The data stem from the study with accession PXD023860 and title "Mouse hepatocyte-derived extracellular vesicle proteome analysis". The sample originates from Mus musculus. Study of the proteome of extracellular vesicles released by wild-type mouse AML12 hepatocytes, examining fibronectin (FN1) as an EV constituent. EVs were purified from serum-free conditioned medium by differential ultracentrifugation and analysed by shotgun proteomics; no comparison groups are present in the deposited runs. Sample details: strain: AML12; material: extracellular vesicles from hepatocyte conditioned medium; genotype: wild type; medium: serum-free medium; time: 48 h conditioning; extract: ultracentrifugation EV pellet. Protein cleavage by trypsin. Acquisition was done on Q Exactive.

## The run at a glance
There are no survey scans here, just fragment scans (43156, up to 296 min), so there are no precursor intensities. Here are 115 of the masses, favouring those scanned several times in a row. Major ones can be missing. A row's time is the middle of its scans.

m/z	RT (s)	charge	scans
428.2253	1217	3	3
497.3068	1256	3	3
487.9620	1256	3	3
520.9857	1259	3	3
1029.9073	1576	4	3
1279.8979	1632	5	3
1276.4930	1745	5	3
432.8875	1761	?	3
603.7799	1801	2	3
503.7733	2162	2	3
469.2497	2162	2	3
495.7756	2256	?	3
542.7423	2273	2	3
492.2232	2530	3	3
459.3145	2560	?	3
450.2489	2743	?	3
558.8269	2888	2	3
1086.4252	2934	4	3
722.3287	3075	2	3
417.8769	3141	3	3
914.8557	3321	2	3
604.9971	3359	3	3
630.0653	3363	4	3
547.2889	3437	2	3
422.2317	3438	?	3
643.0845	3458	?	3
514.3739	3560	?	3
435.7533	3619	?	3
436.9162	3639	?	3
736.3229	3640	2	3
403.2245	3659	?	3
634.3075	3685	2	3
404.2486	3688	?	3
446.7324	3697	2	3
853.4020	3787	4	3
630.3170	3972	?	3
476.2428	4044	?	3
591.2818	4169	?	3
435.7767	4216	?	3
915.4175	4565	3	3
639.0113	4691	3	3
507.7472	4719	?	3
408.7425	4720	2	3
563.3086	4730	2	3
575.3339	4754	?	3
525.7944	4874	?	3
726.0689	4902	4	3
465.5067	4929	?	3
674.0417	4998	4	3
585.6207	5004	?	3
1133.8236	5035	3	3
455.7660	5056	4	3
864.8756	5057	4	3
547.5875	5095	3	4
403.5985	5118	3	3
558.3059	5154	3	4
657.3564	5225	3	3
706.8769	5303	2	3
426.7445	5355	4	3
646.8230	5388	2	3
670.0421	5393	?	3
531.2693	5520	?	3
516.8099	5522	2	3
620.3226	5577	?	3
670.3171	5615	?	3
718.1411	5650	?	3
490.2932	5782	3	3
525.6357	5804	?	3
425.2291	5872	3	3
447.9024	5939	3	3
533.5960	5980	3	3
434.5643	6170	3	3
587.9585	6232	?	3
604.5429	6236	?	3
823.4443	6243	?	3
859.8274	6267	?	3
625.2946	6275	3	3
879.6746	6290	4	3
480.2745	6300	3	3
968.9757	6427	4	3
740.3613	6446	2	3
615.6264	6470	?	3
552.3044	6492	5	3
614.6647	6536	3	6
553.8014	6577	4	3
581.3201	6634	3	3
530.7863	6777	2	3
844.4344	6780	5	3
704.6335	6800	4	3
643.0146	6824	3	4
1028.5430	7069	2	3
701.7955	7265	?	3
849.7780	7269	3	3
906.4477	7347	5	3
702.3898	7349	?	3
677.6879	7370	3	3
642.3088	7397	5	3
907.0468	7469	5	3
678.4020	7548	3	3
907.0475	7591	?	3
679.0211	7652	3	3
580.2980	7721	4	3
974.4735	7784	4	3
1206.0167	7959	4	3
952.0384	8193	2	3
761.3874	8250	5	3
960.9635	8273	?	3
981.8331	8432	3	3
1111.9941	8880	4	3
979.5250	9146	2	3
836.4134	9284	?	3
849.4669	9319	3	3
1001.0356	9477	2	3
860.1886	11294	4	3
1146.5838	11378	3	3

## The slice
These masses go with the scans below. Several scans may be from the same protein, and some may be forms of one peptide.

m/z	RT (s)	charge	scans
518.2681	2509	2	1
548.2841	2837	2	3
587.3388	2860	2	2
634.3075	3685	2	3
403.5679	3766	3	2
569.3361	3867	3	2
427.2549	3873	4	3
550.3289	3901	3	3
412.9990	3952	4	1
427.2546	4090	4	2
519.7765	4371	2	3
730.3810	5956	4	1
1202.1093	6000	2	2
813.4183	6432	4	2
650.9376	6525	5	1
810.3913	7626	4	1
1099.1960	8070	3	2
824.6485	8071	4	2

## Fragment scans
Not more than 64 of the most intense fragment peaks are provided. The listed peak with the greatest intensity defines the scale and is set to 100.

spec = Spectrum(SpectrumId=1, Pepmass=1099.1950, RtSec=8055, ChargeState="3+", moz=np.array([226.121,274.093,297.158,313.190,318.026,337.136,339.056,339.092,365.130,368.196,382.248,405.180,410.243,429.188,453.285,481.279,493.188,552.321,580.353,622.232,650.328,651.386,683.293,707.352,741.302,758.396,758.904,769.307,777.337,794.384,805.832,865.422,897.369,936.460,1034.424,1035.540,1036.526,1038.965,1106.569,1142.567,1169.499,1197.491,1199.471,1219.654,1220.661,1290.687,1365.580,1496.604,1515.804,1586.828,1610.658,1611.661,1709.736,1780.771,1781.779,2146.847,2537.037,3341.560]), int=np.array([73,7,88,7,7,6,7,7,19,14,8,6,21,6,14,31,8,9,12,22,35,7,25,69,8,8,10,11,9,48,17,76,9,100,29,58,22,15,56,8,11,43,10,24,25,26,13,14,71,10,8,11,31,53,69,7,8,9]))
Match: [+57.0215]-FC[+57.0215]QEFQHYPAMGGVAPQALAVAASGPGSSFR
Match confidence: uncertain
Fragment matches:
650.328,y6
707.352,y7
794.384,y8
865.422,y9
936.460,y10
1035.540,y11
1106.569,y12
1219.654,y13
1290.687,y14
1515.804,y16
758.396,y16(2+)
1586.828,y17
365.130,b2
493.188,b3
622.232,b4
769.307,b5
897.369,b6
1034.424,b7
1197.491,b8
1365.580,b10
683.293,b10(2+)
1496.604,b11
1610.658,b13
805.832,b13(2+)
1709.736,b14
1780.771,b15
1038.965,b18(2+)
337.136,a2
1169.499,a8
226.121,PQ internal
297.158,APQ internal
313.190,QAL internal
368.196,APQA internal
405.180,QEF internal
410.243,PQAL internal
429.188,QHY internal
481.279,PQALA internal
580.353,PQALAV internal
758.904,y16(2+) M+1
1220.661,y13 M+1
1611.661,b13 M+1
1781.779,b15 M+1

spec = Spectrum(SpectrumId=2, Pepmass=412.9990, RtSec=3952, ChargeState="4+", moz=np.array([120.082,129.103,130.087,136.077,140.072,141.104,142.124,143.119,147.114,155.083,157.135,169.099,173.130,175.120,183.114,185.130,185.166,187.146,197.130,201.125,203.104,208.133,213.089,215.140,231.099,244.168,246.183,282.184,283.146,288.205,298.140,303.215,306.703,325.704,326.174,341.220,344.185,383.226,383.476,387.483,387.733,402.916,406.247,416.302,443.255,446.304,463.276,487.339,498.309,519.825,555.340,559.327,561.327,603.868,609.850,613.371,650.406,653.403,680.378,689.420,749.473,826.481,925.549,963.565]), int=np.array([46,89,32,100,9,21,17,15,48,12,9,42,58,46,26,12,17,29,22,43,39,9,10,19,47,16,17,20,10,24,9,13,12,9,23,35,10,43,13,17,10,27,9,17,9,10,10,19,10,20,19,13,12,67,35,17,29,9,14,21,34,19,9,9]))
Match: LTEVPALVHKDTVVK
Match confidence: secure
Fragment matches:
147.114,y1
246.183,y2
173.130,y3(2+)
446.304,y4
561.327,y5
689.420,y6
826.481,y7
925.549,y8
463.276,y8(2+)
519.825,y9(2+)
555.340,y10(2+)
603.868,y11(2+)
402.916,y11(3+)
653.403,y12(2+)
215.140,b2
344.185,b3
443.255,b4
129.103,y1-H2O
130.087,y1-NH3
197.130,b2-H2O
326.174,b3-H2O
187.146,a2
282.184,PAL internal

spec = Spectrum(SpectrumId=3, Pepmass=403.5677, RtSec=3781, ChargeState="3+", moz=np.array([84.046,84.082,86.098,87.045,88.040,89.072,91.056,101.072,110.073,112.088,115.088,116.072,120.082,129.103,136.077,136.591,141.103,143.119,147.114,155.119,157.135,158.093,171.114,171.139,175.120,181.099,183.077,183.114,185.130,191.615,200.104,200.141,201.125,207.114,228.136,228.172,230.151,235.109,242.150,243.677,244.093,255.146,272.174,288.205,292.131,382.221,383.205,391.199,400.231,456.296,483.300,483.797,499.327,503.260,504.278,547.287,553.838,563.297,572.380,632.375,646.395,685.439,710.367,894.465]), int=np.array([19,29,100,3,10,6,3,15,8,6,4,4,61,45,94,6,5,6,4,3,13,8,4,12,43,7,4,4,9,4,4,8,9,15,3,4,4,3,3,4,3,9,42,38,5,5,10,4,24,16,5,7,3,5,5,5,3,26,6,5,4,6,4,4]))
Match: VKALSFYQPR
Match confidence: secure
Fragment matches:
175.120,y1
272.174,y2
136.591,y2(2+)
400.231,y3
563.297,y4
710.367,y5
228.172,b2
499.327,b5
646.395,b6
158.093,y1-NH3
255.146,y2-NH3
382.221,y3-H2O
383.205,y3-NH3
141.103,b3-H2O(2+)
157.135,AL-CO internal
183.114,LS-H2O internal
185.130,AL internal
200.141,KA internal
201.125,LS internal
207.114,SF-CO internal
235.109,SF internal
292.131,YQ internal
84.046,imm(Q-NH3)
84.082,imm(K-NH3)
86.098,imm(L/I)
101.072,imm(Q)
112.088,imm(R-NH3)
120.082,imm(F)
136.077,imm(Y)

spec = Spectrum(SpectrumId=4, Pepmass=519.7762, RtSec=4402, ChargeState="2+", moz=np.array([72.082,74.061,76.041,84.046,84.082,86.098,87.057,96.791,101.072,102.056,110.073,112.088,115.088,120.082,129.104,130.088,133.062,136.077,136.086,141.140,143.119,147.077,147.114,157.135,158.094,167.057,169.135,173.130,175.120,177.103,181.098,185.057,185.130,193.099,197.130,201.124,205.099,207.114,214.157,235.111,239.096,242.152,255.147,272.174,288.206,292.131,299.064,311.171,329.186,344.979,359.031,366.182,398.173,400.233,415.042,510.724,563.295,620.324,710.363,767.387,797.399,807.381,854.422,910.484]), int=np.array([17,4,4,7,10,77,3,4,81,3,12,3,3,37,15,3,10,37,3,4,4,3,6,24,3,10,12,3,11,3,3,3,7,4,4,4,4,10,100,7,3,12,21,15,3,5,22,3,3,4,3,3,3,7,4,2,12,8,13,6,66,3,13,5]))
Compared with scan 3, the neutral mass is about 170.14 Da lighter. Recurring here: scan 3's y1, y2, y3, y4 and y5. Moved by the same mass: that scan's b5 to 329.186 (b3 here).
Match: [+57.0215]-ALSFYQPR
Match confidence: probable
Fragment matches:
175.120,y1
272.174,y2
400.233,y3
563.295,y4
710.363,y5
797.399,y6
910.484,y7
242.152,b2
329.186,b3
767.387,b6
158.094,y1-NH3
255.147,y2-NH3
311.171,b3-H2O
101.072,a1
214.157,a2
173.130,LS-CO internal
201.124,LS internal
207.114,SF-CO internal
235.111,SF internal
292.131,YQ internal
398.173,SFY internal
84.046,imm(Q-NH3)
86.098,imm(L/I)
112.088,imm(R-NH3)
120.082,imm(F)
136.077,imm(Y)

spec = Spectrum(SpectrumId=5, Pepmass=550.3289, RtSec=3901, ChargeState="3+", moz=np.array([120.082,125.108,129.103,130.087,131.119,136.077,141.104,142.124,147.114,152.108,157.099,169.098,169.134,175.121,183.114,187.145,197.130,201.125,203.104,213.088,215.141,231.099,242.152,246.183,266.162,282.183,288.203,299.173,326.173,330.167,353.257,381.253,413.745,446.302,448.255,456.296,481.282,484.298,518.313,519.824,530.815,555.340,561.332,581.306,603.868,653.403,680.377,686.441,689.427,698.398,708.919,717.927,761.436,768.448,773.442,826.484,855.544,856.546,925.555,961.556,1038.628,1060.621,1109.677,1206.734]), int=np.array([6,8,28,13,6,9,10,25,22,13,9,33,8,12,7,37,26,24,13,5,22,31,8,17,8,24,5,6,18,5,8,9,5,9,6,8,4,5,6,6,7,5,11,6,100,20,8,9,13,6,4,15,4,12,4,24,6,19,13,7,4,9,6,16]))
Same neutral mass as scan 2, at another charge. The peaks in common include scan 2's y5, y6, y7, y8, y9(2+), y10(2+), y11(2+) and y12(2+).
Match: LTEVPALVHKDTVVK
Match confidence: secure
Fragment matches:
147.114,y1
246.183,y2
446.302,y4
561.332,y5
689.427,y6
826.484,y7
413.745,y7(2+)
925.555,y8
1038.628,y9
519.824,y9(2+)
1109.677,y10
555.340,y10(2+)
1206.734,y11
603.868,y11(2+)
653.403,y12(2+)
717.927,y13(2+)
768.448,y14(2+)
215.141,b2
129.103,y1-H2O
130.087,y1-NH3
708.919,y13-H2O(2+)
197.130,b2-H2O
326.173,b3-H2O
187.145,a2
141.104,PA-CO internal
169.098,PA internal
183.114,TV-H2O internal
201.125,TV internal
203.104,TE-CO internal
213.088,TE-H2O internal
231.099,TE internal
266.162,HK internal
282.183,PAL internal
330.167,TEV internal
381.253,VPAL internal
518.313,PALVH internal

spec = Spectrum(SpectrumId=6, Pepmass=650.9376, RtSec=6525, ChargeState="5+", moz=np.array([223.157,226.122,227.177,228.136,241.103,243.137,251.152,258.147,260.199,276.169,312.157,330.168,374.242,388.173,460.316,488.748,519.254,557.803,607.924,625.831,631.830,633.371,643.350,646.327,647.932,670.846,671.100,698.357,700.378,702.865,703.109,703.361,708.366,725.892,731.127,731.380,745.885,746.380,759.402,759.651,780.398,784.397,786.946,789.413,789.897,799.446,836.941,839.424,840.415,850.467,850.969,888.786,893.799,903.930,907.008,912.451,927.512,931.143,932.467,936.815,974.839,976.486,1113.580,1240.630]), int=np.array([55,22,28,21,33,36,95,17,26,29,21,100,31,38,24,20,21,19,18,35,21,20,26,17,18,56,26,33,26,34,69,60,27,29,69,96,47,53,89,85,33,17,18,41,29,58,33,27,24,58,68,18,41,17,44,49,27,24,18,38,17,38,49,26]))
Match: SELLESLNKDAVKEEDSLHWQRPGDVQK
Match confidence: probable
Fragment matches:
374.242,y3
643.350,y6
799.446,y7
927.512,y8
1113.580,y9
625.831,y10(2+)
725.892,y12(2+)
912.451,y15(2+)
976.486,y16(2+)
746.380,y19(3+)
893.799,y23(3+)
936.815,y24(3+)
330.168,b3
258.147,y2-NH3
839.424,y14-NH3(2+)
903.930,y15-NH3(2+)
312.157,b3-H2O

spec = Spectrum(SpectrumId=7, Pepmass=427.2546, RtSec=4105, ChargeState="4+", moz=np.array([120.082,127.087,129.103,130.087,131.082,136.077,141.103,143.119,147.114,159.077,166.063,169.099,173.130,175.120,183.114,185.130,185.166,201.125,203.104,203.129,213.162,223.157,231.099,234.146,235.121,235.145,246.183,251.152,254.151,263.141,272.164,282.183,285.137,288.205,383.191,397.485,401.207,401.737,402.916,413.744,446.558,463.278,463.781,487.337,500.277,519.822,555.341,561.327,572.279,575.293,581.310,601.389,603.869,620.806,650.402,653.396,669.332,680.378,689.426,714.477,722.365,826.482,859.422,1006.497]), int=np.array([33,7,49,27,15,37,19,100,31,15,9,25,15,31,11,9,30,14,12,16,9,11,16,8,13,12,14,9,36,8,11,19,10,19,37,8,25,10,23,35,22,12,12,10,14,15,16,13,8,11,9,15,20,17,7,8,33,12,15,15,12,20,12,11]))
Relative to scan 2, this peptide measures about 57.02 Da heavier. Recurring here: that scan's y6, y7, y8(2+), y9(2+), y10(2+), y11(2+), y11(3+) and y12(2+). Moved by the same mass: that scan's b2 to 272.164, b3 to 401.207, b4 to 500.277.
Match: [+57.0215]-LTEVPALVHKDTVVK
Match confidence: favoured
Fragment matches:
147.114,y1
246.183,y2
173.130,y3(2+)
561.327,y5
689.426,y6
826.482,y7
413.744,y7(2+)
463.278,y8(2+)
519.822,y9(2+)
555.341,y10(2+)
603.869,y11(2+)
402.916,y11(3+)
653.396,y12(2+)
272.164,b2
401.207,b3
500.277,b4
129.103,y1-H2O
130.087,y1-NH3
254.151,b2-H2O
383.191,b3-H2O
143.119,a1
141.103,PA-CO internal
169.099,PA internal
183.114,TV-H2O internal
185.130,AL internal
185.166,LV-CO internal
201.125,TV internal
203.104,TE-CO internal
213.162,LV internal
231.099,TE internal
282.183,PAL internal
463.781,y8(2+) M+1

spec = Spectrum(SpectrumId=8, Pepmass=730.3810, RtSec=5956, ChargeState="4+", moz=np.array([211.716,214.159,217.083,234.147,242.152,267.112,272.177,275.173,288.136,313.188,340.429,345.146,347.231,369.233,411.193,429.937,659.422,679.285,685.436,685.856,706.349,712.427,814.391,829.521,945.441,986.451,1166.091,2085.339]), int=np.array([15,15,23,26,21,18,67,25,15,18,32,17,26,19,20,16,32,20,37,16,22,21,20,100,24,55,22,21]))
Match: WISKQQNSHGGFSSTQDTVVALQALSK via the M+1 peak
Match confidence: uncertain
Fragment matches:
234.147,y2
347.231,y3
659.422,y6
829.521,y8
712.427,y7-H2O
814.391,b15-H2O(2+)
986.451,b18-H2O(2+)
272.177,a2
217.083,DT internal
242.152,LQ internal
313.188,ALQ internal

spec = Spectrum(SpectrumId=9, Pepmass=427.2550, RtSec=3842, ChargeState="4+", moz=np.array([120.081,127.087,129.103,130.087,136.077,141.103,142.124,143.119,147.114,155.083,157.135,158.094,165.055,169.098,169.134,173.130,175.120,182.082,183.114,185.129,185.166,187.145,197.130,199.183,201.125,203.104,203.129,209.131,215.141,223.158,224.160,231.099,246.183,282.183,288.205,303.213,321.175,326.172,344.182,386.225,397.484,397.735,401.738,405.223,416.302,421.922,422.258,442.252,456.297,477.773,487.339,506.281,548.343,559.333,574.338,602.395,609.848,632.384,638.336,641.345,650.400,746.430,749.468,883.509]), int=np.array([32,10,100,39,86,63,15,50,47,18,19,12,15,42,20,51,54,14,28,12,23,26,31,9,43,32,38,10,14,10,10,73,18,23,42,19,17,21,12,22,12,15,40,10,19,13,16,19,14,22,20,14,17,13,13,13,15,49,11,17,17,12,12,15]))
Match: LTEVPALVH[+57.0215]KDTVVK
Match confidence: uncertain
Other contenders: LTEVPALVHK[+57.0215]DTVVK [outside chance]; LTEVPALVHKD[+57.0215]TVVK [outside chance]
Fragment matches (best match):
147.114,y1
246.183,y2
173.130,y3(2+)
883.509,y7
442.252,y7(2+)
548.343,y9(2+)
632.384,y11(2+)
421.922,y11(3+)
746.430,y13(2+)
215.141,b2
344.182,b3
129.103,y1-H2O
130.087,y1-NH3
197.130,b2-H2O
326.172,b3-H2O
187.145,a2
282.183,PAL internal
422.258,y11(3+) M+1

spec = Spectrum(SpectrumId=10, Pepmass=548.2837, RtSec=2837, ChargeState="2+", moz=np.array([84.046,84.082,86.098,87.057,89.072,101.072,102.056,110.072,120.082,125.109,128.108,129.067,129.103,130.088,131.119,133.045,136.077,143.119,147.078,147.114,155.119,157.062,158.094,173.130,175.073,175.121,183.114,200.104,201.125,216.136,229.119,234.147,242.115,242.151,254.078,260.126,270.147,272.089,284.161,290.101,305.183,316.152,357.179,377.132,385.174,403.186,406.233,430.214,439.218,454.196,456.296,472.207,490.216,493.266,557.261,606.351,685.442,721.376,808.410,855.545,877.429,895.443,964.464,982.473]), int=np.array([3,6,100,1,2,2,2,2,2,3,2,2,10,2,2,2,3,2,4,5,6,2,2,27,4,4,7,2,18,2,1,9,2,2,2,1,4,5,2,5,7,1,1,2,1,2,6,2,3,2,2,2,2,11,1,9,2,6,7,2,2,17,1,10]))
Match: LSSSDLSTASK
Match confidence: secure
Fragment matches:
147.114,y1
234.147,y2
305.183,y3
406.233,y4
493.266,y5
606.351,y6
721.376,y7
808.410,y8
895.443,y9
982.473,y10
201.125,b2
490.216,b5
129.103,y1-H2O
130.088,y1-NH3
216.136,y2-H2O
877.429,y9-H2O
439.218,y9-H2O(2+)
964.464,y10-H2O
183.114,b2-H2O
270.147,b3-H2O
357.179,b4-H2O
472.207,b5-H2O
173.130,a2
147.078,SS-CO internal
157.062,SS-H2O internal
175.073,SS internal
229.119,DL internal
242.115,STA-H2O internal
260.126,STA internal
272.089,SSD-H2O internal
290.101,SSD internal
316.152,SDL internal
377.132,SSSD internal
403.186,SSDL internal
84.082,imm(K-NH3)
86.098,imm(L/I)

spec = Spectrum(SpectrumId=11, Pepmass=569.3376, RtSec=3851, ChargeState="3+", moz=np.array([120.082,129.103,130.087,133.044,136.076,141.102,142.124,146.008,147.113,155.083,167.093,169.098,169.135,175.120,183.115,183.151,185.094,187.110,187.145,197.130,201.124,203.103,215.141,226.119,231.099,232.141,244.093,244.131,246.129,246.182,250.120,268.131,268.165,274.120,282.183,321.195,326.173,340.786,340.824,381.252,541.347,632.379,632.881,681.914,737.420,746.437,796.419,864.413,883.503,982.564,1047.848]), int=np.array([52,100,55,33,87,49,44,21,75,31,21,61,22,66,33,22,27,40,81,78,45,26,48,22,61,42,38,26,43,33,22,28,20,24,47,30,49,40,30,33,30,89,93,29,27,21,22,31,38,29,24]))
Match: LTEVPALVH[+57.0215]KDTVVK
Match confidence: outside chance
Other contenders: LTEVPALVHK[+57.0215]DTVVK [outside chance]; LTEVPALVHKD[+57.0215]TVVK [outside chance]
Fragment matches (best match):
147.113,y1
246.182,y2
883.503,y7
982.564,y8
632.379,y11(2+)
681.914,y12(2+)
746.437,y13(2+)
215.141,b2
129.103,y1-H2O
130.087,y1-NH3
737.420,y13-H2O(2+)
197.130,b2-H2O
326.173,b3-H2O
187.145,a2
268.165,VPA internal
282.183,PAL internal
381.252,VPAL internal
632.881,y11(2+) M+1

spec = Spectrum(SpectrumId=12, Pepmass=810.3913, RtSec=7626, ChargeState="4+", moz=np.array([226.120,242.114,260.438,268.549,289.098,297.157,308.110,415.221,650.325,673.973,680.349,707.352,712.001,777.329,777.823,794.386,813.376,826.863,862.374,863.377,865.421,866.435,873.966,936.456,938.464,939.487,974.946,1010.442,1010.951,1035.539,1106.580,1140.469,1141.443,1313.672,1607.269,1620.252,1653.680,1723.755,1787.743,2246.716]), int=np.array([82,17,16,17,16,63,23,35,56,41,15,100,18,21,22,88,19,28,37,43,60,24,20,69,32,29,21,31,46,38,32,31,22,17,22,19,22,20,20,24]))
Match: FC[+57.0215]QEFQHYPAMGGVAPQALAVAASGPGSSFR
Match confidence: probable
Fragment matches:
650.325,y6
707.352,y7
794.386,y8
865.421,y9
936.456,y10
1035.539,y11
1106.580,y12
308.110,b2
1140.469,b8
777.329,b13(2+)
826.863,b14(2+)
1723.755,b15
862.374,b15(2+)
974.946,b17(2+)
1010.442,b18(2+)
226.120,PQ internal
242.114,SGP internal
289.098,C[+57.0215]Q internal
297.157,APQ internal
1010.951,b18(2+) M+1

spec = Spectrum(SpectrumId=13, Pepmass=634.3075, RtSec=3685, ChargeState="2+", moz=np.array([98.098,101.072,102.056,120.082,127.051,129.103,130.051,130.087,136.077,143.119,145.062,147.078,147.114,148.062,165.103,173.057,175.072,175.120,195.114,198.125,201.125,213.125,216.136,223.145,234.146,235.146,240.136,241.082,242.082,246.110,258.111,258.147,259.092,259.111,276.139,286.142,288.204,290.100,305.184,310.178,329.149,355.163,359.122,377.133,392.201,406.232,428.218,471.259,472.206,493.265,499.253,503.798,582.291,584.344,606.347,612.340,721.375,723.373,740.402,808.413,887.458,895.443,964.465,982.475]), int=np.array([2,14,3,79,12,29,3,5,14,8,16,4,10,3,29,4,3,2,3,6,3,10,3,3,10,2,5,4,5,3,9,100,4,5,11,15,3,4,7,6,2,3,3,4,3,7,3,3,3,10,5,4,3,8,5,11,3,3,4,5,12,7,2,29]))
Compared with scan 10, this peptide measures about 172.05 Da heavier. Recurring here: scan 10's y3, y4, y5, y6, y7, y8, y9 and y10.
Match: [+57.0215]-DLSSSDLSTASK
Match confidence: favoured
Other contenders: D[+57.0215]LSSSDLSTASK [outside chance]
Fragment matches (best match):
147.114,y1
234.146,y2
305.184,y3
406.232,y4
493.265,y5
606.347,y6
721.375,y7
808.413,y8
895.443,y9
982.475,y10
173.057,b1
286.142,b2
129.103,y1-H2O
130.087,y1-NH3
216.136,y2-H2O
964.465,y10-H2O
355.163,b3-H2O
145.062,a1
258.147,a2
147.078,SS-CO internal
175.072,SS internal
201.125,LS internal
290.100,SSD internal
377.133,SSSD internal

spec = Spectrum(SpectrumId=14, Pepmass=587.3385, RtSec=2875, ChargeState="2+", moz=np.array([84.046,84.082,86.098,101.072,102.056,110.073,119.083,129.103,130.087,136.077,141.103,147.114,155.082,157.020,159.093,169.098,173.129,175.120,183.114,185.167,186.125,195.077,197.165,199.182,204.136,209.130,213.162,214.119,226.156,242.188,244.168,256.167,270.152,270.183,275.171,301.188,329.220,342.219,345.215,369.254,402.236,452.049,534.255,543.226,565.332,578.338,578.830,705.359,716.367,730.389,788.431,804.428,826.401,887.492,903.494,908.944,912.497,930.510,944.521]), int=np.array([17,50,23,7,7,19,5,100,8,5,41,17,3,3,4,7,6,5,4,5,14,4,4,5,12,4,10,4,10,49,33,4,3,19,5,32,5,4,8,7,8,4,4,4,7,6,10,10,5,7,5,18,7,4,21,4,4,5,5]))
Match: K[+57.0215]TVSWAVTPK
Match confidence: favoured
Other contenders: [+57.0215]-KTVSWAVTPK [outside chance]
Fragment matches (best match):
147.114,y1
244.168,y2
345.215,y3
788.431,y7
887.492,y8
730.389,b6
930.510,b8
129.103,y1-H2O
130.087,y1-NH3
226.156,y2-H2O
270.152,b2-NH3
912.497,b8-H2O
578.338,p-H2O(2+)
578.830,p-NH3(2+)
84.082,imm(K-NH3)
159.093,imm(W)

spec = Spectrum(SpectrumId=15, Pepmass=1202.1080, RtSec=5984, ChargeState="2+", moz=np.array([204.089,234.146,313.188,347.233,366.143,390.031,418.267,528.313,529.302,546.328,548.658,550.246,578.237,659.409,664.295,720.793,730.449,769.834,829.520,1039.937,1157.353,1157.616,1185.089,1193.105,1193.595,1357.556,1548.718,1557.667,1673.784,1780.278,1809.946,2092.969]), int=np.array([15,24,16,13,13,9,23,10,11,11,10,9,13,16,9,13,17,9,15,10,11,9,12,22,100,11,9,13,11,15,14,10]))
Match: QQNSHGGFSSTQDTVVALQALSK
Match confidence: probable
Fragment matches:
234.146,y2
347.233,y3
418.267,y4
546.328,y5
659.409,y6
730.449,y7
829.520,y8
1673.784,b16
528.313,y5-H2O
529.302,y5-NH3
578.237,b5-NH3
1357.556,b13-NH3
1557.667,b15-NH3
1193.105,p-H2O(2+)
1193.595,p-NH3(2+)
313.188,ALQ internal

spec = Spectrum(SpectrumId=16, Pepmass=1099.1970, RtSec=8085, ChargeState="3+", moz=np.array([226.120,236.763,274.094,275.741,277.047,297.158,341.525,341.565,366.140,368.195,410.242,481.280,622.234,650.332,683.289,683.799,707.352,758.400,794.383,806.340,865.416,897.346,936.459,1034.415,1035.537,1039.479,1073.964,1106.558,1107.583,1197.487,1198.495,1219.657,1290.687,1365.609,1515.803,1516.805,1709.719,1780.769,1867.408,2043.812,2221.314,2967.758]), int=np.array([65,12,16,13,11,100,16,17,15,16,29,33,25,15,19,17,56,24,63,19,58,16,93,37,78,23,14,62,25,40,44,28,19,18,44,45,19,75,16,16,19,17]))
Match: FC[+57.0215]QE[+57.0215]FQHYPAMGGVAPQALAVAASGPGSSFR
Match confidence: uncertain
Other contenders: [+57.0215]-FC[+57.0215]QEFQHYPAMGGVAPQALAVAASGPGSSFR [outside chance]
Fragment matches (best match):
650.332,y6
707.352,y7
794.383,y8
865.416,y9
936.459,y10
1035.537,y11
1106.558,y12
1219.657,y13
1290.687,y14
1515.803,y16
758.400,y16(2+)
622.234,b4
897.346,b6
1034.415,b7
1197.487,b8
683.289,b10(2+)
1709.719,b14
1780.769,b15
226.120,PQ internal
297.158,APQ internal
368.195,APQA internal
410.242,PQAL internal
481.280,PQALA internal
1198.495,b8 M+1
1516.805,y16 M+1

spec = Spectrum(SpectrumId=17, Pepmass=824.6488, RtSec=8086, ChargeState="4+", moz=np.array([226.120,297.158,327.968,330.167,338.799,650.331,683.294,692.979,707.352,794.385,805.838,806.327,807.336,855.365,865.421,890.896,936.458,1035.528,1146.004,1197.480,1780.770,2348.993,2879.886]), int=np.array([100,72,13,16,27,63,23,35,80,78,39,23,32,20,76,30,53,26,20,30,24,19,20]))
Match: FC[+57.0215]QEFQH[+57.0215]YPAMGGVAPQALAVAASGPGSSFR
Match confidence: outside chance
Other contenders: FC[+57.0215]QE[+57.0215]FQHYPAMGGVAPQALAVAASGPGSSFR [outside chance]
Fragment matches (best match):
650.331,y6
707.352,y7
794.385,y8
865.421,y9
936.458,y10
1035.528,y11
1197.480,b8
683.294,b10(2+)
805.838,b13(2+)
855.365,b14(2+)
1780.770,b15
890.896,b15(2+)
226.120,PQ internal
297.158,APQ internal

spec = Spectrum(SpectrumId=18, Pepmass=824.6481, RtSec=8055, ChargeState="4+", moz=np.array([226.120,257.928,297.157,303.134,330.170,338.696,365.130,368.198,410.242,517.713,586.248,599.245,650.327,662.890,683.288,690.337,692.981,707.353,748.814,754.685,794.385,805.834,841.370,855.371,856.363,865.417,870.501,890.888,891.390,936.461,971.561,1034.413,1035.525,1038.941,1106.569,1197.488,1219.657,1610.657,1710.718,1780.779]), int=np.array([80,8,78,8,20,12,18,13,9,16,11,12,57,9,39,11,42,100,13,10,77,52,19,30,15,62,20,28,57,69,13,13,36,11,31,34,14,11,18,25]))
Match: FC[+57.0215]QEFQH[+57.0215]YPAMGGVAPQALAVAASGPGSSFR
Match confidence: uncertain
Other contenders: FC[+57.0215]QE[+57.0215]FQHYPAMGGVAPQALAVAASGPGSSFR [outside chance]; [+57.0215]-FC[+57.0215]QEFQHYPAMGGVAPQALAVAASGPGSSFR [outside chance]
Fragment matches (best match):
650.327,y6
707.353,y7
794.385,y8
865.417,y9
936.461,y10
1035.525,y11
1106.569,y12
1219.657,y13
1034.413,b7
517.713,b7(2+)
1197.488,b8
599.245,b8(2+)
683.288,b10(2+)
748.814,b11(2+)
1610.657,b13
805.834,b13(2+)
855.371,b14(2+)
1780.779,b15
890.888,b15(2+)
690.337,y7-NH3
226.120,PQ internal
297.157,APQ internal
368.198,APQA internal
410.242,PQAL internal
891.390,b15(2+) M+1

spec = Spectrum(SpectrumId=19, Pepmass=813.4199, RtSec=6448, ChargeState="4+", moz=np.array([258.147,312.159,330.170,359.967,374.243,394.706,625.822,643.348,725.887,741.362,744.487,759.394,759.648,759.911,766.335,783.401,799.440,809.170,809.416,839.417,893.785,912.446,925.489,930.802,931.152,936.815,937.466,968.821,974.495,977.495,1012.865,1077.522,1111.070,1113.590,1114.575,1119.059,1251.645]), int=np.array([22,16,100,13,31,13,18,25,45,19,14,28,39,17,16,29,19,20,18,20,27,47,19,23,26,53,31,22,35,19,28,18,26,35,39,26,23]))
Same neutral mass as scan 6, at another charge. Shared peaks include that scan's b3, y3, y6, y9, y10(2+), y12(2+), y15(2+) and y24(3+).
Match: SELLESLNKDAVKEEDSLHWQRPGDVQK
Match confidence: probable
Fragment matches:
374.243,y3
643.348,y6
1113.590,y9
625.822,y10(2+)
725.887,y12(2+)
783.401,y13(2+)
912.446,y15(2+)
1119.059,y19(2+)
936.815,y24(3+)
974.495,y25(3+)
330.170,b3
258.147,y2-NH3
839.417,y14-NH3(2+)
312.159,b3-H2O
809.170,p-NH3(4+)
809.416,p-NH3(4+) M+1

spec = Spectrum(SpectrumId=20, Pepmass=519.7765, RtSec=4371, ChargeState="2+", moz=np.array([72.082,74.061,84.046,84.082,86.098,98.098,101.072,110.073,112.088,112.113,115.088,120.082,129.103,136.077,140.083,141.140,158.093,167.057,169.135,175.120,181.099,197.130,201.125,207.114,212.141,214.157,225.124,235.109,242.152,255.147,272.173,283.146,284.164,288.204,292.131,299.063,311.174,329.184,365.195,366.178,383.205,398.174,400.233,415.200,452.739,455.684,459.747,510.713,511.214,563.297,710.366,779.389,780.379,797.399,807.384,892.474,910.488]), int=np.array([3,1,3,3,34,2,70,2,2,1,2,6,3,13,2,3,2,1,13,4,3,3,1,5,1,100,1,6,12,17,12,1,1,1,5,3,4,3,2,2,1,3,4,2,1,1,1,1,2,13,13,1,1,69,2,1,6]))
Same precursor as scan 4. The peaks in common include that scan's b3, y1, y2, y3, y4, y5, y6 and y7.
Match: [+57.0215]-ALSFYQPR
Match confidence: probable
Fragment matches:
175.120,y1
272.173,y2
400.233,y3
563.297,y4
710.366,y5
797.399,y6
910.488,y7
242.152,b2
329.184,b3
158.093,y1-NH3
255.147,y2-NH3
383.205,y3-NH3
779.389,y6-H2O
780.379,y6-NH3
892.474,y7-H2O
311.174,b3-H2O
101.072,a1
214.157,a2
201.125,LS internal
207.114,SF-CO internal
235.109,SF internal
292.131,YQ internal
398.174,SFY internal
84.046,imm(Q-NH3)
86.098,imm(L/I)
112.088,imm(R-NH3)
120.082,imm(F)
136.077,imm(Y)

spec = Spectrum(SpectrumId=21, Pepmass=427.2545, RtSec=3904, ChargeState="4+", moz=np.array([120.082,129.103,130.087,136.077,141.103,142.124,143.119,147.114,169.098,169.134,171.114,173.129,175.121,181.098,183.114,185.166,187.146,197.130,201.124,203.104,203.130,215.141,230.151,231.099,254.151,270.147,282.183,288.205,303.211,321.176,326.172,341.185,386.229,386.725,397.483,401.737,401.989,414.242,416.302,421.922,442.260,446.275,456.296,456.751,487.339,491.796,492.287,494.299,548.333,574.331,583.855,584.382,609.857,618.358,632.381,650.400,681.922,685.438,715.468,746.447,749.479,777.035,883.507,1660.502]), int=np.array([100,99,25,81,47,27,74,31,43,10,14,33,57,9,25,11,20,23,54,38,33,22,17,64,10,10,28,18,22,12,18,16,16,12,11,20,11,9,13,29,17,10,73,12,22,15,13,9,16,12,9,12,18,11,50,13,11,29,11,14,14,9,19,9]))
Match: LTEVPALVHKD[+57.0215]TVVK
Match confidence: outside chance
Other contenders: LTEVPALVHK[+57.0215]DTVVK [outside chance]
Fragment matches (best match):
147.114,y1
173.129,y3(2+)
618.358,y5
746.447,y6
883.507,y7
442.260,y7(2+)
491.796,y8(2+)
548.333,y9(2+)
583.855,y10(2+)
632.381,y11(2+)
421.922,y11(3+)
681.922,y12(2+)
215.141,b2
129.103,y1-H2O
130.087,y1-NH3
197.130,b2-H2O
326.172,b3-H2O
187.146,a2
282.183,PAL internal

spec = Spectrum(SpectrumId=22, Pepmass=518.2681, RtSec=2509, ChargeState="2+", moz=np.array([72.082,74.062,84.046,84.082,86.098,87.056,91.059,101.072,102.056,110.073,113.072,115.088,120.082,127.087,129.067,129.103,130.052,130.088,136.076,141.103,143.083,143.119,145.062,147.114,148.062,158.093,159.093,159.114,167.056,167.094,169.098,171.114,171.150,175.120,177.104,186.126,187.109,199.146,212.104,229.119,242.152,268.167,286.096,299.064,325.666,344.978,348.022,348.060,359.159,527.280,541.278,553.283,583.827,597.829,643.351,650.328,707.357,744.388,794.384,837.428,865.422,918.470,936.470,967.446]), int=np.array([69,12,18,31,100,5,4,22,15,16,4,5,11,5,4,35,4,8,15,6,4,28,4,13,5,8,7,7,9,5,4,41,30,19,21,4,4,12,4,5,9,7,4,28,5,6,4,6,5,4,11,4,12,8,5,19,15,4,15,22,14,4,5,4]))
Compared with scan 12, this peptide measures about 2203.01 Da lighter. Recurring here: that scan's y6, y7, y8, y9 and y10.
Match: VAASGPGSSFR
Match confidence: secure
Fragment matches:
175.120,y1
553.283,y5
650.328,y6
325.666,y6(2+)
707.357,y7
794.384,y8
865.422,y9
936.470,y10
171.114,b2
242.152,b3
158.093,y1-NH3
143.119,a2
212.104,GPG internal
72.082,imm(V)
120.082,imm(F)

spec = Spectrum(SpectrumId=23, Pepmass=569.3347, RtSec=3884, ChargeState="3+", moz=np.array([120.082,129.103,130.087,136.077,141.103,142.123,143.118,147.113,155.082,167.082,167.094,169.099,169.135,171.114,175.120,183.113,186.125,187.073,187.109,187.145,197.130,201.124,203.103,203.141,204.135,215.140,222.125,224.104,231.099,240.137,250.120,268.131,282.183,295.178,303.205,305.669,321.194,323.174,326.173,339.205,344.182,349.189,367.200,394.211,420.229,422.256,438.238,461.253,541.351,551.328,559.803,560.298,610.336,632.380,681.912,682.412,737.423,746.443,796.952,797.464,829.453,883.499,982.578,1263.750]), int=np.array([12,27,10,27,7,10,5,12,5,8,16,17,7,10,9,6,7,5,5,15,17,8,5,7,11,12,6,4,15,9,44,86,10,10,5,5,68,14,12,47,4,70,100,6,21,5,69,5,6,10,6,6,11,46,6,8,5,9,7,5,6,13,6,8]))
Match: LTEVPALVHK[+57.0215]DTVVK
Match confidence: uncertain
Other contenders: LTEVPALVHKD[+57.0215]TVVK [outside chance]; LTEVPALVHKDTVVK[+57.0215] [outside chance]; LTEVPALVH[+57.0215]KDTVVK [outside chance]
Fragment matches (best match):
147.113,y1
746.443,y6
883.499,y7
982.578,y8
1263.750,y11
632.380,y11(2+)
681.912,y12(2+)
796.952,y14(2+)
215.140,b2
344.182,b3
129.103,y1-H2O
130.087,y1-NH3
737.423,y13-H2O(2+)
197.130,b2-H2O
326.173,b3-H2O
187.145,a2
682.412,y12(2+) M+1

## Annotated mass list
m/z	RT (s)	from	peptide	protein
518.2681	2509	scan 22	VAASGPGSSFR	Pzp
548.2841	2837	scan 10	LSSSDLSTASK	Pzp
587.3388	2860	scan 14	K[+57.0215]TVSWAVTPK (site uncertain)	Pzp
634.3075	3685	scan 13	[+57.0215]-DLSSSDLSTASK (site uncertain)	Pzp
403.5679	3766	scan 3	VKALSFYQPR	Pzp
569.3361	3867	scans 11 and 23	LTEVPALVHK[+57.0215]DTVVK (only a guess)	Pzp, if the peptide is right
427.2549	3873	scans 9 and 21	LTEVPALVH[+57.0215]KDTVVK (only a guess)	Pzp, if the peptide is right
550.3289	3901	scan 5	LTEVPALVHKDTVVK	Pzp
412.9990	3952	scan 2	LTEVPALVHKDTVVK	Pzp
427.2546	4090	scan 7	[+57.0215]-LTEVPALVHKDTVVK (uncertain)	Pzp, if the peptide is right
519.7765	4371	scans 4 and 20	[+57.0215]-ALSFYQPR	Pzp
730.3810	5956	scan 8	WISKQQNSHGGFSSTQDTVVALQALSK via the M+1 peak (uncertain)	Pzp, if the peptide is right
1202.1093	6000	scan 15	QQNSHGGFSSTQDTVVALQALSK	Pzp
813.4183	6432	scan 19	SELLESLNKDAVKEEDSLHWQRPGDVQK	Pzp
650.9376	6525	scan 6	SELLESLNKDAVKEEDSLHWQRPGDVQK	Pzp
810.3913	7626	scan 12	FC[+57.0215]QEFQHYPAMGGVAPQALAVAASGPGSSFR	Pzp
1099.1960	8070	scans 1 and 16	[+57.0215]-FC[+57.0215]QEFQHYPAMGGVAPQALAVAASGPGSSFR (only a guess)	Pzp, if the peptide is right
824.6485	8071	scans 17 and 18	FC[+57.0215]QEFQH[+57.0215]YPAMGGVAPQALAVAASGPGSSFR (only a guess)	Pzp, if the peptide is right

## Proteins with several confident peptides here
- Scans 2, 3, 4, 5, 6, 10, 12, 13, 14, 15, 19, 20 and 22: 10 peptides of Pregnancy zone protein (Pzp, Q61838). These scans cover residues 688-718, 866-875, 899-913, 1176-1213, 1240-1251 and 1259-1281 of its 1495 residues. Scans 1, 7, 8, 9, 11, 16, 17, 18, 21 and 23 may belong here too.